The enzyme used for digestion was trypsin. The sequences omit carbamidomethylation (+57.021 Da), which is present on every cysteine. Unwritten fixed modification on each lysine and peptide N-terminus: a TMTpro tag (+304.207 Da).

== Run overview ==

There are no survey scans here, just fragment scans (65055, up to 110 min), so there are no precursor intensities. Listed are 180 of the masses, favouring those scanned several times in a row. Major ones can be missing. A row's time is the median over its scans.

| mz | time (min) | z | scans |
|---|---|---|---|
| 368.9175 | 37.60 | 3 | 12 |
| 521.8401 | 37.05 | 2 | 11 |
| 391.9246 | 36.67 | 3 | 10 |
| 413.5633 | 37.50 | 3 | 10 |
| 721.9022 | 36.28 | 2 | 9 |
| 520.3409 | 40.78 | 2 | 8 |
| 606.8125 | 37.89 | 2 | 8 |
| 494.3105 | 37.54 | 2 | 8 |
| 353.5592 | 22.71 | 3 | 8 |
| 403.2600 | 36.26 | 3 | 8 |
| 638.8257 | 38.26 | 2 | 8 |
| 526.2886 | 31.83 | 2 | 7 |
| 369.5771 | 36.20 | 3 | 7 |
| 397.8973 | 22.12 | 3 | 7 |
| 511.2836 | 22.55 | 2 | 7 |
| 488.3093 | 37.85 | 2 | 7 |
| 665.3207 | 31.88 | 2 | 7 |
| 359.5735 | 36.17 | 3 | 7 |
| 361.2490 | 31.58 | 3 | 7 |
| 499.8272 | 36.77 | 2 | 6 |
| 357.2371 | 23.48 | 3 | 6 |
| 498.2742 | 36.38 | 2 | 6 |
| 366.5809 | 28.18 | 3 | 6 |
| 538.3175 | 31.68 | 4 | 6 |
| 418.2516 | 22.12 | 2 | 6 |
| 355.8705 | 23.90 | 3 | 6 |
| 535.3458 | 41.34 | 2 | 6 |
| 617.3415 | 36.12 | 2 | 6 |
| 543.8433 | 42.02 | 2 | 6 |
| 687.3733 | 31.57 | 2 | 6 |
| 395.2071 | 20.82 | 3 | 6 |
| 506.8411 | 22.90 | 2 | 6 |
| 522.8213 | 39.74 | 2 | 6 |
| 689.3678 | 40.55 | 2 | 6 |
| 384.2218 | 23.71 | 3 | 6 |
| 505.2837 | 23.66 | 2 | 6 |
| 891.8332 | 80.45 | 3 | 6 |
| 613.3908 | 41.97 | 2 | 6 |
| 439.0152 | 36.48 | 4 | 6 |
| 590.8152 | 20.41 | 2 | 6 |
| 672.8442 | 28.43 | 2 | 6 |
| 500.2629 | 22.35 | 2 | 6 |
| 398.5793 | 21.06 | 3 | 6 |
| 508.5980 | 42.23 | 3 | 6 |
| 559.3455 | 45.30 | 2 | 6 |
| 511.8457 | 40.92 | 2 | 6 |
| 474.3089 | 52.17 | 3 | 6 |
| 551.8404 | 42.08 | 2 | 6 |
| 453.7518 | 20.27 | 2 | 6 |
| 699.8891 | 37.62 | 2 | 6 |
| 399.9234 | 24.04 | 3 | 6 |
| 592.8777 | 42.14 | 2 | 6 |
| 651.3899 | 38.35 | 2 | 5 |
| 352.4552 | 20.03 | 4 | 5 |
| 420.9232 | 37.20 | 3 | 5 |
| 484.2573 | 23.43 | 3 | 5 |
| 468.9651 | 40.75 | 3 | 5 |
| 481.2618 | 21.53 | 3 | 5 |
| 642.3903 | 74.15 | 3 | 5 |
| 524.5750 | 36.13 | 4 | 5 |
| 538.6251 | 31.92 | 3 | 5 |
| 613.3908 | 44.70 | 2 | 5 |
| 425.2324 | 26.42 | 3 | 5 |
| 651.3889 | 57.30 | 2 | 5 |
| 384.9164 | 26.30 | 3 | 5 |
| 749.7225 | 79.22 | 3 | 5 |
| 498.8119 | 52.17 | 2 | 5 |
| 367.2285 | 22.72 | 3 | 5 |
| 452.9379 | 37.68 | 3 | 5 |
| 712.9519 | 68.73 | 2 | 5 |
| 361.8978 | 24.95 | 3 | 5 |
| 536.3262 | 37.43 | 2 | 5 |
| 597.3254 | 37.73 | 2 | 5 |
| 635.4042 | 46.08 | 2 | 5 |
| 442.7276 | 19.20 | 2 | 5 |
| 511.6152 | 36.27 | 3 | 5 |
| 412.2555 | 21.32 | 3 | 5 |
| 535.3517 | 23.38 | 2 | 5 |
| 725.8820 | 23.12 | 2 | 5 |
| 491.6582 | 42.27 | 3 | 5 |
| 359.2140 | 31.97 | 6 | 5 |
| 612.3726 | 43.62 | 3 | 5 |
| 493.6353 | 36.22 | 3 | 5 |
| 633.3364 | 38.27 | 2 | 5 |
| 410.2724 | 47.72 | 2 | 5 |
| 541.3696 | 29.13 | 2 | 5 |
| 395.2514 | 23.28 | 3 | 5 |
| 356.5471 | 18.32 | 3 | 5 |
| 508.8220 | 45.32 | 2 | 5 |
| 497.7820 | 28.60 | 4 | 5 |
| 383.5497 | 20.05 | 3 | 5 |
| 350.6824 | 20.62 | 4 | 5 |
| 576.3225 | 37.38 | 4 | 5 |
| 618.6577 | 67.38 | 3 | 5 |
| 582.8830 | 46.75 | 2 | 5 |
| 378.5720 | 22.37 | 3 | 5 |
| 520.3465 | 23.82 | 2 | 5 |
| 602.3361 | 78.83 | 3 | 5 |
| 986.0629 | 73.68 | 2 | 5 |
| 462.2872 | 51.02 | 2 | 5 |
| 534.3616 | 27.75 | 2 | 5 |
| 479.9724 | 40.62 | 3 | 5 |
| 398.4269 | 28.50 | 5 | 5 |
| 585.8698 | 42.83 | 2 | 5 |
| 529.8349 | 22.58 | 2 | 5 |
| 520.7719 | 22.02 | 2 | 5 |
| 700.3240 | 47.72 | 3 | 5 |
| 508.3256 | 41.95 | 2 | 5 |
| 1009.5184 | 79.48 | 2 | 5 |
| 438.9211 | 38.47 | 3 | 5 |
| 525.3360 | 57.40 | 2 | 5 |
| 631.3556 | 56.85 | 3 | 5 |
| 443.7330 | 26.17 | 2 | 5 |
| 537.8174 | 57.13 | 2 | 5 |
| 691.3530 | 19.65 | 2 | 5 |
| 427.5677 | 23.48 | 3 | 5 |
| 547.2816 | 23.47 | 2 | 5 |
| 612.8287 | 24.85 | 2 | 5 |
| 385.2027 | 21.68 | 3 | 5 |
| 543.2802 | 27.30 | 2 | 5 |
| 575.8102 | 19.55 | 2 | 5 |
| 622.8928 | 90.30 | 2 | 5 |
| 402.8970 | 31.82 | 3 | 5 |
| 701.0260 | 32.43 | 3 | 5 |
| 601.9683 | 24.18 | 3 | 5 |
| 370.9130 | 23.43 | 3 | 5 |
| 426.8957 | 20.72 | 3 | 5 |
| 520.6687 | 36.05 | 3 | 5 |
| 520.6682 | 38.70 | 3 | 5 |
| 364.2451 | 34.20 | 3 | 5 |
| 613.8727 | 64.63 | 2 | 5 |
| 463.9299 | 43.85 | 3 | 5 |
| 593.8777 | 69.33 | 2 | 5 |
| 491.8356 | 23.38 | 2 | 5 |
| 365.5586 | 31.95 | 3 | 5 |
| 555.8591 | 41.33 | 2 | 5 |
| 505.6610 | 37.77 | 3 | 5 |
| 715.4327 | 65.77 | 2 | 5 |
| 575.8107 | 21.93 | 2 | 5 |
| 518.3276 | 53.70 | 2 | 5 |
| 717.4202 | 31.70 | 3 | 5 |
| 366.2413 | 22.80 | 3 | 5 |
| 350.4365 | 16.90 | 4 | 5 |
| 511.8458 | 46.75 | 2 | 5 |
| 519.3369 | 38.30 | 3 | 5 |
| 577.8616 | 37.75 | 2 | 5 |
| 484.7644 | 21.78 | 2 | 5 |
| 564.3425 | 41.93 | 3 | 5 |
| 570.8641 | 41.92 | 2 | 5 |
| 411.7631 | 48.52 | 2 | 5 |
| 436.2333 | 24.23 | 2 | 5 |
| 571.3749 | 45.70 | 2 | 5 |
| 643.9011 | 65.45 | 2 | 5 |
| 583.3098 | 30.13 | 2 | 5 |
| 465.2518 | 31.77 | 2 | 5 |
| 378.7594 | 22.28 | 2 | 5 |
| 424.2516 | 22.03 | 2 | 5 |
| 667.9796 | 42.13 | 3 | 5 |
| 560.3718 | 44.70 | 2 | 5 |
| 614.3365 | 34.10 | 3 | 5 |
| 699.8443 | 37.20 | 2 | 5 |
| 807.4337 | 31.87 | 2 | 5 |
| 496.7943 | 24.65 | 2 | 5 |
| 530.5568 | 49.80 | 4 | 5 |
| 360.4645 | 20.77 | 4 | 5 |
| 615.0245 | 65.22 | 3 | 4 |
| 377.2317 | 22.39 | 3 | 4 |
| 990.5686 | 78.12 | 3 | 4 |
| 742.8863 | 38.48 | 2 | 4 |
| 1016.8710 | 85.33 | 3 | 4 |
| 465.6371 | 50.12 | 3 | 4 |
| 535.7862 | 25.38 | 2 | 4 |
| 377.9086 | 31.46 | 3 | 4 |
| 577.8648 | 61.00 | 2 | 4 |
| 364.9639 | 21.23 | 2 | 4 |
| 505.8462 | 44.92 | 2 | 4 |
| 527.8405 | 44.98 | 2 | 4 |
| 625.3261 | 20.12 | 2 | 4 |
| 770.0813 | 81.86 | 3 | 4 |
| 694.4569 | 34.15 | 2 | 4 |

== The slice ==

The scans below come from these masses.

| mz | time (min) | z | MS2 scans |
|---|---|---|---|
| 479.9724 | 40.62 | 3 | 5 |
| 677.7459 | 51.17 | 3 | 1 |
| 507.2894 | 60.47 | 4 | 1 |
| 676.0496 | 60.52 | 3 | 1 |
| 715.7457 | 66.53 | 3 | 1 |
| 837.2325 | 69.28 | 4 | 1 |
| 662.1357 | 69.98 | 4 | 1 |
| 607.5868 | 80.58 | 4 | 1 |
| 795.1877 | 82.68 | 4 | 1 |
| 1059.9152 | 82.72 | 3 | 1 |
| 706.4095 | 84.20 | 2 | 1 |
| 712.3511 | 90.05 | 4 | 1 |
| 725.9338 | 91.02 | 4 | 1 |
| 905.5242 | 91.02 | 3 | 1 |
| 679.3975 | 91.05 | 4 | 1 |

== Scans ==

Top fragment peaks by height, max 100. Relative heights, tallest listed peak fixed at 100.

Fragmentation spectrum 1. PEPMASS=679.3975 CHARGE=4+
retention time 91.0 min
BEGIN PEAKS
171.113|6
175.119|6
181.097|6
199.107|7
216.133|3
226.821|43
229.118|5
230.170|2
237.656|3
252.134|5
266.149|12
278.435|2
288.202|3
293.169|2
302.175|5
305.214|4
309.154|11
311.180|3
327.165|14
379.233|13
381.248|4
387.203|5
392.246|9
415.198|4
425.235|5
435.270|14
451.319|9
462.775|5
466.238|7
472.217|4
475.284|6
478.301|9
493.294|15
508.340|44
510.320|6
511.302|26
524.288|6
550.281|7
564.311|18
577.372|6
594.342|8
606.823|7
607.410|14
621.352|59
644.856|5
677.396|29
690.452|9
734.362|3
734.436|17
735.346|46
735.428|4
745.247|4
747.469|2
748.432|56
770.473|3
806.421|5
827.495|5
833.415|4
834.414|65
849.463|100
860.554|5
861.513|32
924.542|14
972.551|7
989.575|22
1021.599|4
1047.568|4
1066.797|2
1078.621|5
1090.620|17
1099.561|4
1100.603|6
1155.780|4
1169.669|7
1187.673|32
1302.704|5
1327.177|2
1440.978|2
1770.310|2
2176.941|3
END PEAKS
Possible sequences:
1. EADDVPPAIVVLIGPPGYVGK (confidence 0.99)
Fragment assignments: 252.13 -> internal-GPP; 266.15 -> internal-PPA; 305.21 -> cleaved tag; 309.15 -> internal-GPPG; 379.23 -> internal-PPAI; 381.25 -> internal-PAIV; 415.20 -> internal-PPGY; 451.32 -> y1; 462.78 -> y6++; 478.30 -> internal-PPAIV; 508.34 -> y2; 511.30 -> y7++; 577.37 -> internal-PPAIVV; 607.41 -> y3; 735.35 -> b4; 770.47 -> y4; 806.42 -> a5; 827.50 -> y5; 834.41 -> b5; 924.54 -> y6; 1021.60 -> y7; 1078.62 -> y8; 1099.56 -> b8
Probably co-isolated: STQLDPTQLAIEFLR (3+, m/z 679.38): 175.12 -> y1; 288.20 -> y2; 435.27 -> y3; 493.29 -> b2; 564.31 -> y4; 621.35 -> b3; 677.40 -> y5; 734.44 -> b4; 748.43 -> y6; 849.46 -> b5; 861.51 -> y7; 989.58 -> y8; 1047.57 -> b7; 1090.62 -> y9; 1187.67 -> y10; 1302.70 -> y11

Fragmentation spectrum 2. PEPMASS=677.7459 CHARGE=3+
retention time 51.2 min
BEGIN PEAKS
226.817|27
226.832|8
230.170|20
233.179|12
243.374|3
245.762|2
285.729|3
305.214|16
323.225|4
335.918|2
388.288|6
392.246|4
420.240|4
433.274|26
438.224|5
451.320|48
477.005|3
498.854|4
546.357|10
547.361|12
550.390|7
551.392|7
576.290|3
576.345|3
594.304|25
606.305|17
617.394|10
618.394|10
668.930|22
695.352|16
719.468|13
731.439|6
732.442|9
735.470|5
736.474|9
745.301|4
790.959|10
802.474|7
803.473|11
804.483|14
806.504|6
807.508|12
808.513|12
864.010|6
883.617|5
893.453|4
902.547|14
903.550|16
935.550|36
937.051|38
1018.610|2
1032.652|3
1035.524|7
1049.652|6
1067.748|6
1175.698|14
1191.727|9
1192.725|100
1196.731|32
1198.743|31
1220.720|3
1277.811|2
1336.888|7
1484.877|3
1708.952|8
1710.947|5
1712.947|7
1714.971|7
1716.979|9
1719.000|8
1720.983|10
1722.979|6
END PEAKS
Possible sequences:
1. SSDTPTAALKK (confidence 0.99)
Fragment assignments: 305.21 -> cleaved tag; 392.25 -> b1; 451.32 -> y1; 498.85 -> y3++; 576.29 -> b3-H2O; 594.30 -> b3; 695.35 -> b4; 719.47 -> y8++; 790.96 -> b10++; 883.62 -> y2; 893.45 -> b6; 1035.52 -> b8; 1067.75 -> y4; 1336.89 -> y7
Probably co-isolated: QLANAVK (2+, m/z 676.43): 546.36 -> b2; 550.39 -> y2; 617.39 -> b3; 731.44 -> b4; 735.47 -> y4; 802.47 -> b5; 806.50 -> y5

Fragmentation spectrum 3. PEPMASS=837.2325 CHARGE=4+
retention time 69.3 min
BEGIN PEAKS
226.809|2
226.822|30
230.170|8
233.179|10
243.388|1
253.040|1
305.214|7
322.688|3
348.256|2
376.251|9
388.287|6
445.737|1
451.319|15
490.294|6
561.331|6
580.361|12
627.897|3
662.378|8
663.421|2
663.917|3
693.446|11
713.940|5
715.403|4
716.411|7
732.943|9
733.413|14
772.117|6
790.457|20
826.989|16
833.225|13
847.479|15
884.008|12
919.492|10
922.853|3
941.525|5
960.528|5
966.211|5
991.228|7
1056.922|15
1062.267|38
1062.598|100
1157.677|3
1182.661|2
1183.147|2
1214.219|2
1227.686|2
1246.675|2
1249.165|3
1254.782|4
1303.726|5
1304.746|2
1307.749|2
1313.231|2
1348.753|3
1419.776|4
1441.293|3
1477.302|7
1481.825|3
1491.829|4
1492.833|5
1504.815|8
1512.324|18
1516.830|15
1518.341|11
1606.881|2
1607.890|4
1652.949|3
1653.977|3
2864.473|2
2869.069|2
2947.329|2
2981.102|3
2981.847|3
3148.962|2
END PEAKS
Possible sequences:
1. ANATAWLKDNPETAKEIEK (confidence 0.99)
Fragment assignments: 305.21 -> cleaved tag; 348.26 -> a1; 376.25 -> b1; 451.32 -> y1; 490.29 -> b2; 561.33 -> b3; 580.36 -> y2; 627.90 -> y5++; 662.38 -> b4; 663.42 -> y6++; 663.92 -> y6++ iso1; 693.45 -> y3; 713.94 -> y7++; 715.40 -> b5-H2O; 732.94 -> b8++; 733.41 -> b5; 772.12 -> y12+++; 790.46 -> b9++; 826.99 -> y9++; 847.48 -> b10++; 884.01 -> y10++; 919.49 -> b6; 922.85 -> b17+++; 941.53 -> y11++; 960.53 -> b12++; 1157.68 -> y12++; 1214.22 -> y13++; 1254.78 -> y5

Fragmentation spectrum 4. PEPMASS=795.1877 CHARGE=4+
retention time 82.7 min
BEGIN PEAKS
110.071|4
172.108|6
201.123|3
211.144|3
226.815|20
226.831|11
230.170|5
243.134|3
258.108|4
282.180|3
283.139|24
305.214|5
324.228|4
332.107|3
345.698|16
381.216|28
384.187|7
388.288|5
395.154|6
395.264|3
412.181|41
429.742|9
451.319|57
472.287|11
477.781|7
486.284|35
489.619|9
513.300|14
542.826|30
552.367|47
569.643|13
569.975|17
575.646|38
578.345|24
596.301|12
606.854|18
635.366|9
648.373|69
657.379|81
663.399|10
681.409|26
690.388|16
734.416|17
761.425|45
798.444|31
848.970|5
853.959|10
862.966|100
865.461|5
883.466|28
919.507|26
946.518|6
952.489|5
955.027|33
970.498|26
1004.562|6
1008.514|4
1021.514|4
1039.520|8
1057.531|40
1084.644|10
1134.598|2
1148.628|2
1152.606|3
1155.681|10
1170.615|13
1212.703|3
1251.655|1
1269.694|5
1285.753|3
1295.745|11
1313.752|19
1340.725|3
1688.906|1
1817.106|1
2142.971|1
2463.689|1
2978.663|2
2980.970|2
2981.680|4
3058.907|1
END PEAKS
Possible sequences:
1. TFHAPLIAGTPGQELAVISSSDETK (confidence 0.99)
Fragment assignments: 110.07 -> imm(H); 201.12 -> internal-IS; 211.14 -> internal-PL; 243.13 -> internal-EL; 258.11 -> internal-QE; 282.18 -> internal-APL; 283.14 -> internal-PGQ; 305.21 -> cleaved tag; 324.23 -> internal-PLI; 332.11 -> internal-SDE; 345.70 -> b3++; 381.22 -> b4++; 384.19 -> internal-TPGQ; 395.26 -> internal-APLI; 412.18 -> internal-PGQE; 429.74 -> b5++; 451.32 -> y1; 486.28 -> b6++; 542.83 -> b7++; 552.37 -> y2; 578.35 -> b8++; 596.30 -> internal-PGQELA; 606.85 -> b9++; 648.37 -> b10-H2O++; 657.38 -> b10++; 663.40 -> y3-H2O; 681.41 -> y3; 690.39 -> b3; 734.42 -> b12++; 761.43 -> b4; 798.44 -> b13++; 853.96 -> b14-H2O++; 862.97 -> b14++; 865.46 -> y5-H2O; 883.47 -> y5; 919.51 -> b15++; 946.52 -> b16-NH3++; 952.49 -> y6-H2O; 955.03 -> b16++; 970.50 -> y6; 1004.56 -> b17++; 1039.52 -> y7-H2O; 1057.53 -> y7; 1084.64 -> b7; 1152.61 -> y8-H2O; 1155.68 -> b8; 1170.62 -> y8; 1212.70 -> b9; 1269.69 -> y9; 1285.75 -> a10; 1295.75 -> b10-H2O; 1313.75 -> b10; 1340.73 -> y10

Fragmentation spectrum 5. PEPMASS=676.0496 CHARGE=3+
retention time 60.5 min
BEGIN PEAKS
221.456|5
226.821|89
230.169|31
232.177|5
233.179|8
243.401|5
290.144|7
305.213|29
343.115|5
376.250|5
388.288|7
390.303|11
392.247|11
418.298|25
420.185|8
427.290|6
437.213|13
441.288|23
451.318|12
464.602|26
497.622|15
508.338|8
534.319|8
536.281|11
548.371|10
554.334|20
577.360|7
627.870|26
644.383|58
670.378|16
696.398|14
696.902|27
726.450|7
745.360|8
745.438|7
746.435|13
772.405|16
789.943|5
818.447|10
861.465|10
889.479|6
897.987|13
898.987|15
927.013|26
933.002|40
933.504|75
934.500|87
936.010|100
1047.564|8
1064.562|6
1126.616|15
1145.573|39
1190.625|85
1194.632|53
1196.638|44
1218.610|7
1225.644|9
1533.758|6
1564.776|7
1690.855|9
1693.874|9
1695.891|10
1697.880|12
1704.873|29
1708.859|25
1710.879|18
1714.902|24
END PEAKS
Possible sequences:
1. SGKPEFHVVFDR (confidence 0.90)
Fragment assignments: 290.14 -> y2; 305.21 -> cleaved tag; 392.25 -> b1; 420.19 -> y3-NH3; 437.21 -> y3; 441.29 -> b3++; 536.28 -> y4; 554.33 -> b5++; 627.87 -> b6++; 670.38 -> p-NH3+++; 696.40 -> b7++; 772.41 -> y6; 1145.57 -> y9

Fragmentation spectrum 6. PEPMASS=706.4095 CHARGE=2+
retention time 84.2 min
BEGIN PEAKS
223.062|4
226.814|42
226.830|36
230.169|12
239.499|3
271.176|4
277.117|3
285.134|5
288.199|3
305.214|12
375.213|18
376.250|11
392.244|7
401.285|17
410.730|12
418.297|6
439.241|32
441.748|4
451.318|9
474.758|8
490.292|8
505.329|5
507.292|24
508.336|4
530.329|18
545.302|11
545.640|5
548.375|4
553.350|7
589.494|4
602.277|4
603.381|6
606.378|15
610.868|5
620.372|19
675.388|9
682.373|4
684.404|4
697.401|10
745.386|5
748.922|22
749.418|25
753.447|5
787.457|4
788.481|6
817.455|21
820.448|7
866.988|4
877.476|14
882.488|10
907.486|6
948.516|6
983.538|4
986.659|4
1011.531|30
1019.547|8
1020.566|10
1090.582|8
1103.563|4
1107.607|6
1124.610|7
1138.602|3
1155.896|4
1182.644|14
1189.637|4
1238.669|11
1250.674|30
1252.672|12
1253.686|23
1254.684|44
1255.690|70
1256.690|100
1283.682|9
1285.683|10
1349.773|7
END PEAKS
Possible sequences:
1. SLTFEELLR (confidence 0.99)
Fragment assignments: 271.18 -> y2-NH3; 288.20 -> y2; 305.21 -> cleaved tag; 392.24 -> b1; 401.29 -> y3; 505.33 -> b2; 530.33 -> y4; 606.38 -> b3; 697.40 -> p-H2O++; 753.45 -> b4; 882.49 -> b5; 907.49 -> y7; 983.54 -> a6; 1011.53 -> b6; 1020.57 -> y8; 1124.61 -> b7

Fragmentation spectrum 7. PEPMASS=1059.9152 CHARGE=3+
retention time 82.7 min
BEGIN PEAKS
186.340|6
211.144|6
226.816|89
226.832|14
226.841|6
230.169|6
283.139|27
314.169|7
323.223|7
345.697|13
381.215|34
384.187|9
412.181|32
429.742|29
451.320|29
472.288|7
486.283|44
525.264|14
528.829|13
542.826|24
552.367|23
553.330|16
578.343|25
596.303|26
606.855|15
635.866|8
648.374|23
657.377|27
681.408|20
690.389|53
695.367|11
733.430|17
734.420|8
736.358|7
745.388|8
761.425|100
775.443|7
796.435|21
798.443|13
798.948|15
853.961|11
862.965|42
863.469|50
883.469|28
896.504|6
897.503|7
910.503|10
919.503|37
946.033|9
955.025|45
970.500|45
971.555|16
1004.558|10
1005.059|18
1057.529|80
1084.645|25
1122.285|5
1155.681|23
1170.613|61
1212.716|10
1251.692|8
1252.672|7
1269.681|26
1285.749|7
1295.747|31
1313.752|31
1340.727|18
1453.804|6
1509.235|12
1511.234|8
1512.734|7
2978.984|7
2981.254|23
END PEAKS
Same neutral mass as scan 4, at another charge and at about the same time. The peaks in common include that scan's y2, y3, y5, y6, y7, y8, y9 and y10.
Possible sequences:
1. TFHAPLIAGTPGQELAVISSSDETK (confidence 0.99)
Fragment assignments: 211.14 -> internal-PL; 283.14 -> internal-PGQ; 314.17 -> internal-ELA; 345.70 -> b3++; 381.22 -> b4++; 384.19 -> internal-TPGQ; 412.18 -> internal-PGQE; 429.74 -> b5++; 451.32 -> y1; 486.28 -> b6++; 525.26 -> internal-PGQEL; 542.83 -> b7++; 552.37 -> y2; 553.33 -> b2; 578.34 -> b8++; 596.30 -> internal-PGQELA; 606.86 -> b9++; 648.37 -> b10-H2O++; 657.38 -> b10++; 681.41 -> y3; 690.39 -> b3; 733.43 -> a4; 734.42 -> b12++; 761.43 -> b4; 796.44 -> y4; 798.44 -> b13++; 798.95 -> b13++ iso1; 853.96 -> b14-H2O++; 862.97 -> b14++; 863.47 -> b14++ iso1; 883.47 -> y5; 910.50 -> b15-H2O++; 919.50 -> b15++; 955.03 -> b16++; 970.50 -> y6; 971.56 -> b6; 1004.56 -> b17++; 1005.06 -> b17++ iso1; 1057.53 -> y7; 1084.65 -> b7; 1155.68 -> b8; 1170.61 -> y8; 1212.72 -> b9; 1269.68 -> y9; 1285.75 -> a10; 1295.75 -> b10-H2O; 1313.75 -> b10; 1340.73 -> y10; 1453.80 -> y11

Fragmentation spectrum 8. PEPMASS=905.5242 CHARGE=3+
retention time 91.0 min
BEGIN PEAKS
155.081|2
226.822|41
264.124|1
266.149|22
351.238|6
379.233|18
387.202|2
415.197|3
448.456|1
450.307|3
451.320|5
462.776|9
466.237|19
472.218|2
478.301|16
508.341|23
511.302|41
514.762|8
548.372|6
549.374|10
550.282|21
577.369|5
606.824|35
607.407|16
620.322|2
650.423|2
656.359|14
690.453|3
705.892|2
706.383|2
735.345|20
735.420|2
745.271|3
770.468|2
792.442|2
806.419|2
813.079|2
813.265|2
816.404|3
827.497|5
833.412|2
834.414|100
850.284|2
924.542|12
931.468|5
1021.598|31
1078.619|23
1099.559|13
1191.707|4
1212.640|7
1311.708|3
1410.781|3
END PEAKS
The same neutral mass as scan 1, in a different charge state and at about the same time. The peaks in common include that scan's y3, y4, y5, y6, y6++, y7, y7++ and y8.
Possible sequences:
1. EADDVPPAIVVLIGPPGYVGK (confidence 0.99)
Fragment assignments: 155.08 -> internal-GP; 266.15 -> internal-PPA; 379.23 -> internal-PPAI; 415.20 -> internal-PPGY; 451.32 -> y1; 462.78 -> y6++; 478.30 -> internal-PPAIV; 508.34 -> y2; 511.30 -> y7++; 577.37 -> internal-PPAIVV; 607.41 -> y3; 620.32 -> b3; 735.35 -> b4; 770.47 -> y4; 806.42 -> a5; 816.40 -> b5-H2O; 827.50 -> y5; 834.41 -> b5; 924.54 -> y6; 931.47 -> b6; 1021.60 -> y7; 1078.62 -> y8; 1099.56 -> b8; 1191.71 -> y9; 1212.64 -> b9; 1311.71 -> b10; 1410.78 -> b11

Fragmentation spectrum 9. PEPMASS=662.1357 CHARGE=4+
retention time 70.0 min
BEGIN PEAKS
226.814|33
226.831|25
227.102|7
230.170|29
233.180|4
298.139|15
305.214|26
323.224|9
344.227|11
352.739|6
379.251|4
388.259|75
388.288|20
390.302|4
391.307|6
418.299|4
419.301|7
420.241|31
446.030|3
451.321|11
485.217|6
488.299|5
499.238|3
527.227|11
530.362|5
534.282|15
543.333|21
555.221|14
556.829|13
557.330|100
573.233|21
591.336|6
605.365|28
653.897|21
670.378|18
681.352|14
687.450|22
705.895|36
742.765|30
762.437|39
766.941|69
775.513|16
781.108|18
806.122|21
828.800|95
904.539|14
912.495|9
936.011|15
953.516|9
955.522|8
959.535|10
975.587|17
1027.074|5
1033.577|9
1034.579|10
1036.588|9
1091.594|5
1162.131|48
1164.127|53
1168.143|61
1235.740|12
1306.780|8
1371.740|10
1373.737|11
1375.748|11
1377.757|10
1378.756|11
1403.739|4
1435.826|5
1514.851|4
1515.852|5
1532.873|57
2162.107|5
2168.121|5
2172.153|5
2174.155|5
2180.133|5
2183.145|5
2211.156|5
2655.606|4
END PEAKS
Possible sequences:
1. DNFKPEAIFAEAPKR (confidence 0.99)
Fragment assignments: 227.10 -> internal-PE; 298.14 -> internal-PEA; 305.21 -> cleaved tag; 344.23 -> y3-NH3++; 352.74 -> y3++; 388.26 -> y4++; 420.24 -> b1; 488.30 -> y6++; 530.36 -> internal-KP; 534.28 -> b2; 557.33 -> b4++; 653.90 -> y9++; 670.38 -> b6++; 681.35 -> b3; 687.45 -> y3-NH3; 705.90 -> b7++; 742.77 -> y14+++; 762.44 -> b8++; 766.94 -> y11++; 775.51 -> y4; 936.01 -> b11++; 975.59 -> y6; 1235.74 -> y8; 1306.78 -> y9; 1435.83 -> y10; 1514.85 -> y11-H2O; 1515.85 -> y11-NH3; 1532.87 -> y11

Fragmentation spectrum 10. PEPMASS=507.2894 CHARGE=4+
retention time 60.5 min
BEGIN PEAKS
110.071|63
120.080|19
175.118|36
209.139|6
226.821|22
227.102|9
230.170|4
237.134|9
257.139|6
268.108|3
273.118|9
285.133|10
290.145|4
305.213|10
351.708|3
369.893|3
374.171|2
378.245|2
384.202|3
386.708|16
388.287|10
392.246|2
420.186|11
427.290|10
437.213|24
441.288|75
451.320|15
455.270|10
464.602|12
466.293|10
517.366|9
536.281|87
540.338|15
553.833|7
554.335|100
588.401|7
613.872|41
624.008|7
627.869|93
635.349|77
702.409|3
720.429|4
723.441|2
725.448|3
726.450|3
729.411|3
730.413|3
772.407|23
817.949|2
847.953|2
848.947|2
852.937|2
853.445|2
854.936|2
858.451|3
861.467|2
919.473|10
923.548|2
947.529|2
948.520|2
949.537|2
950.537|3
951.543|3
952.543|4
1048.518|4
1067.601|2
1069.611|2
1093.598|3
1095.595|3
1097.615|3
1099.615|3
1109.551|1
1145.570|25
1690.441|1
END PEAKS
Same neutral mass as scan 5, at another charge and at about the same time. The peaks in common include that scan's b3++, b5++, b6++, y2, y3, y4, y6 and y9.
Possible sequences:
1. SGKPEFHVVFDR (confidence 0.99)
Fragment assignments: 110.07 -> imm(H); 120.08 -> imm(F); 175.12 -> y1; 209.14 -> internal-HV-CO; 227.10 -> internal-PE; 237.13 -> internal-HV; 257.14 -> internal-FH-CO; 273.12 -> y2-NH3; 285.13 -> internal-FH; 290.15 -> y2; 305.21 -> cleaved tag; 374.17 -> internal-PEF; 384.20 -> internal-FHV; 386.71 -> y6++; 392.25 -> b1; 420.19 -> y3-NH3; 437.21 -> y3; 441.29 -> b3++; 464.60 -> b7+++; 536.28 -> y4; 554.34 -> b5++; 627.87 -> b6++; 635.35 -> y5; 772.41 -> y6; 817.95 -> y11++; 919.47 -> y7; 1048.52 -> y8; 1145.57 -> y9

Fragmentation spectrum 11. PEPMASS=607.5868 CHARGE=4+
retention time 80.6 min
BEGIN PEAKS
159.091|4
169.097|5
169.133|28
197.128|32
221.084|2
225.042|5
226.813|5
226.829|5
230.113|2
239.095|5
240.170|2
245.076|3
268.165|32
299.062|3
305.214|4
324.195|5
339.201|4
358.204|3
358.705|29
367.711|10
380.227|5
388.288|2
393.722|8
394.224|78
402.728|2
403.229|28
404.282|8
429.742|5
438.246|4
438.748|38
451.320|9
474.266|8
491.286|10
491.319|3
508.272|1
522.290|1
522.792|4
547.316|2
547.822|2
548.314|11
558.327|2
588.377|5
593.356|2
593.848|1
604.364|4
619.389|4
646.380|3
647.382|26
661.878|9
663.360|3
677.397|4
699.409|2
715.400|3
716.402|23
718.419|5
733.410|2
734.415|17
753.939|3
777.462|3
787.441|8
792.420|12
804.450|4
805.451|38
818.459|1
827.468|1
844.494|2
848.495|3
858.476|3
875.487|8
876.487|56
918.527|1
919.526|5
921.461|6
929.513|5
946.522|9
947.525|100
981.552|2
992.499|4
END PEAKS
Possible sequences:
1. VSWDEALDLIHQQHK (confidence 0.90)
Fragment assignments: 159.09 -> imm(W); 305.21 -> cleaved tag; 404.28 -> b1; 451.32 -> y1; 491.32 -> b2; 547.82 -> y6++; 588.38 -> y2; 604.36 -> y7++; 661.88 -> y8++; 677.40 -> b3; 699.41 -> y3-NH3; 718.42 -> y9++; 753.94 -> y10++; 792.42 -> b4; 818.46 -> y11++; 827.47 -> y4-NH3; 844.49 -> y4; 921.46 -> b5; 981.55 -> y5; 992.50 -> b6

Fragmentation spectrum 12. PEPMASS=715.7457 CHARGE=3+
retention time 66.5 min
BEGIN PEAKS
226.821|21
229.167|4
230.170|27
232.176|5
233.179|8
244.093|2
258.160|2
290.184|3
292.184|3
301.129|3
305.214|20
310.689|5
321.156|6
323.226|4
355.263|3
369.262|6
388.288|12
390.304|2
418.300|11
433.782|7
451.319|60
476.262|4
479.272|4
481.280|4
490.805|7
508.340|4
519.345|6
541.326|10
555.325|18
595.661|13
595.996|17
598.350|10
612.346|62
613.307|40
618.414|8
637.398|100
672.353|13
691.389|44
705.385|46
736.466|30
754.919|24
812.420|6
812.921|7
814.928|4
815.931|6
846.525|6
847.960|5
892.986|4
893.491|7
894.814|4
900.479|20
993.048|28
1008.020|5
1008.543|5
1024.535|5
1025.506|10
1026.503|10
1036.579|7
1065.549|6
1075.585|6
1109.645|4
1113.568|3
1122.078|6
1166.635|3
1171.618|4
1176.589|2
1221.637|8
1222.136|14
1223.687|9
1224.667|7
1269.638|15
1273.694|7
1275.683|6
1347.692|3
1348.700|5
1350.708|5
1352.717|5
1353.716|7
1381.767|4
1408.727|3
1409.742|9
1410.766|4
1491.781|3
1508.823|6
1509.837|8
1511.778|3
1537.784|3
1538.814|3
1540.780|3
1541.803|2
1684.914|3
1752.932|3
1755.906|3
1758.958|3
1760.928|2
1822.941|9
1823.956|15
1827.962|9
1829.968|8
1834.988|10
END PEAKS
Possible sequences:
1. KENENWVWK (confidence 0.99)
Fragment assignments: 305.21 -> cleaved tag; 310.69 -> y2-NH3++; 369.26 -> b1++; 433.78 -> b2++; 451.32 -> y1; 490.81 -> b3++; 555.33 -> b4++; 612.35 -> b5++; 637.40 -> y2; 705.39 -> b6++; 736.47 -> y3; 754.92 -> b7++; 847.96 -> b8++; 1036.58 -> y5; 1109.65 -> b4; 1223.69 -> b5; 1408.73 -> y8; 1508.82 -> b7; 1509.84 -> b7 iso1

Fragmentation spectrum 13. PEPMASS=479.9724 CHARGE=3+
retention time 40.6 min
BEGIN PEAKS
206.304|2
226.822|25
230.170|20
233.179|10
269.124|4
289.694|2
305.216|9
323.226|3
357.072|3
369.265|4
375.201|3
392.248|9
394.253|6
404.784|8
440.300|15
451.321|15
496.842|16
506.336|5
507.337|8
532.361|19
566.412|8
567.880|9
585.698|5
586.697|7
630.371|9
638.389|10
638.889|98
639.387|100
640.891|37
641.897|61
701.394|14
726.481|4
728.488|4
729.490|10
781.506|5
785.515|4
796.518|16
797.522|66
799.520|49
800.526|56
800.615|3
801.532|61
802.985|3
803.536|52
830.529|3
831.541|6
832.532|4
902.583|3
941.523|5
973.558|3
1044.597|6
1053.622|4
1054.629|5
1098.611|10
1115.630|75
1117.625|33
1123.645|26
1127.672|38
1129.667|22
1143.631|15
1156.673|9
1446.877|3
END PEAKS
Possible sequences:
1. KAALAAER (confidence 0.90)
Fragment assignments: 305.22 -> cleaved tag; 369.27 -> b1++; 375.20 -> y3; 404.78 -> b2++; 440.30 -> b3++; 496.84 -> b4++; 532.36 -> b5++; 567.88 -> b6++; 701.39 -> y7

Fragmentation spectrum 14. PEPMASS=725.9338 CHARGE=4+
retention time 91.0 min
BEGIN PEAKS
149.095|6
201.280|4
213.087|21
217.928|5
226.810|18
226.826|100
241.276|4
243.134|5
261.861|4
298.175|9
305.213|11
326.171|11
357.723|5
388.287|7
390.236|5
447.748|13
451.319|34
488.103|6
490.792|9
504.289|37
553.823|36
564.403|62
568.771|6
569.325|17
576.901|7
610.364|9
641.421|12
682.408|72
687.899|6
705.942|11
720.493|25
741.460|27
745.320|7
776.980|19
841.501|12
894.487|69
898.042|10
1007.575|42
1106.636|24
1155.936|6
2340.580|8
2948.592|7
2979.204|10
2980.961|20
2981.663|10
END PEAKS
Possible sequences:
1. TYLPDIVIEAAEEKGVIK (confidence 0.99)
Fragment assignments: 213.09 -> internal-PD; 243.13 -> internal-IE; 305.21 -> cleaved tag; 326.17 -> internal-LPD; 451.32 -> y1; 564.40 -> y2; 569.33 -> b2; 576.90 -> y5++; 641.42 -> y6++; 682.41 -> b3; 705.94 -> y7++; 720.49 -> y4; 741.46 -> y8++; 776.98 -> y9++; 841.50 -> y10++; 894.49 -> b5; 898.04 -> y11++; 1007.58 -> b6; 1106.64 -> b7

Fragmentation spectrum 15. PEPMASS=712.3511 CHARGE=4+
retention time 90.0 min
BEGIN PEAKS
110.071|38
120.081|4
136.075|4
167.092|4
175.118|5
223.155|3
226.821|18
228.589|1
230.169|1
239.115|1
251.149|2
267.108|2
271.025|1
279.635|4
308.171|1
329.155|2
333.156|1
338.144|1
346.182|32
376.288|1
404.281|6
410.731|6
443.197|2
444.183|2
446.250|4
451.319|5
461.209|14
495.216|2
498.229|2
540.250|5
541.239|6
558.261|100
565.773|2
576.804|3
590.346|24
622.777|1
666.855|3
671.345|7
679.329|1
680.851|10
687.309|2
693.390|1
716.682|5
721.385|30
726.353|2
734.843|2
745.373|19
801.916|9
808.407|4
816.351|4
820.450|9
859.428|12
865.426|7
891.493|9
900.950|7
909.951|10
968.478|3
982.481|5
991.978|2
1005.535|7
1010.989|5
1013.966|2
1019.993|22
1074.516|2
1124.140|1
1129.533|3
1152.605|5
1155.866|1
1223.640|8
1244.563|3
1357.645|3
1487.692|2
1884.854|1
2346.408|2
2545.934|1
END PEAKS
Possible sequences:
1. VADMVANFAHEIDTYGHIPN(deam)GNR (confidence 0.99)
Fragment assignments: 110.07 -> imm(H); 120.08 -> imm(F); 136.08 -> imm(Y); 175.12 -> y1; 223.16 -> internal-HI-CO; 239.12 -> internal-HE-CO; 251.15 -> internal-HI; 267.11 -> internal-HE; 279.64 -> y5++; 308.17 -> internal-GHI; 329.16 -> y3-NH3; 333.16 -> internal-ANF; 338.14 -> internal-AHE; 346.18 -> y3; 376.29 -> a1; 404.28 -> b1; 443.20 -> y4-H2O; 444.18 -> y4-NH3; 461.21 -> y4; 495.22 -> internal-HEID; 541.24 -> y5-NH3; 558.26 -> y5; 590.35 -> b3; 671.35 -> y6; 679.33 -> y12++; 680.85 -> b10++; 693.39 -> a4; 721.39 -> b4; 734.84 -> y13-H2O++; 745.37 -> b11++; 801.92 -> b12++; 808.41 -> y7; 820.45 -> b5; 859.43 -> b13++; 865.43 -> y8; 891.49 -> b6; 900.95 -> b14-H2O++; 909.95 -> b14++; 982.48 -> b15-H2O++; 1005.54 -> b7; 1010.99 -> b16-H2O++; 1013.97 -> y18++; 1019.99 -> b16++; 1129.53 -> y10; 1152.61 -> b8; 1223.64 -> b9; 1244.56 -> y11; 1357.65 -> y12

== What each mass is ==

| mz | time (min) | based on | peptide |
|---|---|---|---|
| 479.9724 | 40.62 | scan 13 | KAALAAER |
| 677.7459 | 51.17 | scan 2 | SSDTPTAALKK |
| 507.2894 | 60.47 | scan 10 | SGKPEFHVVFDR |
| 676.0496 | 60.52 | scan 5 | SGKPEFHVVFDR |
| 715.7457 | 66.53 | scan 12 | KENENWVWK |
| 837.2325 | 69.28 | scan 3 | ANATAWLKDNPETAKEIEK |
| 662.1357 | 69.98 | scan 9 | DNFKPEAIFAEAPKR |
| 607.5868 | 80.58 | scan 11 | VSWDEALDLIHQQHK |
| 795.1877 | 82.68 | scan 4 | TFHAPLIAGTPGQELAVISSSDETK |
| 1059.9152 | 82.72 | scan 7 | TFHAPLIAGTPGQELAVISSSDETK |
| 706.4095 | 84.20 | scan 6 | SLTFEELLR |
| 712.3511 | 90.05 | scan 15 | VADMVANFAHEIDTYGHIPN(deam)GNR |
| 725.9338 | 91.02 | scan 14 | TYLPDIVIEAAEEKGVIK |
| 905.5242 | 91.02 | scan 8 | EADDVPPAIVVLIGPPGYVGK |
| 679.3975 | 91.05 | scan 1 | EADDVPPAIVVLIGPPGYVGK |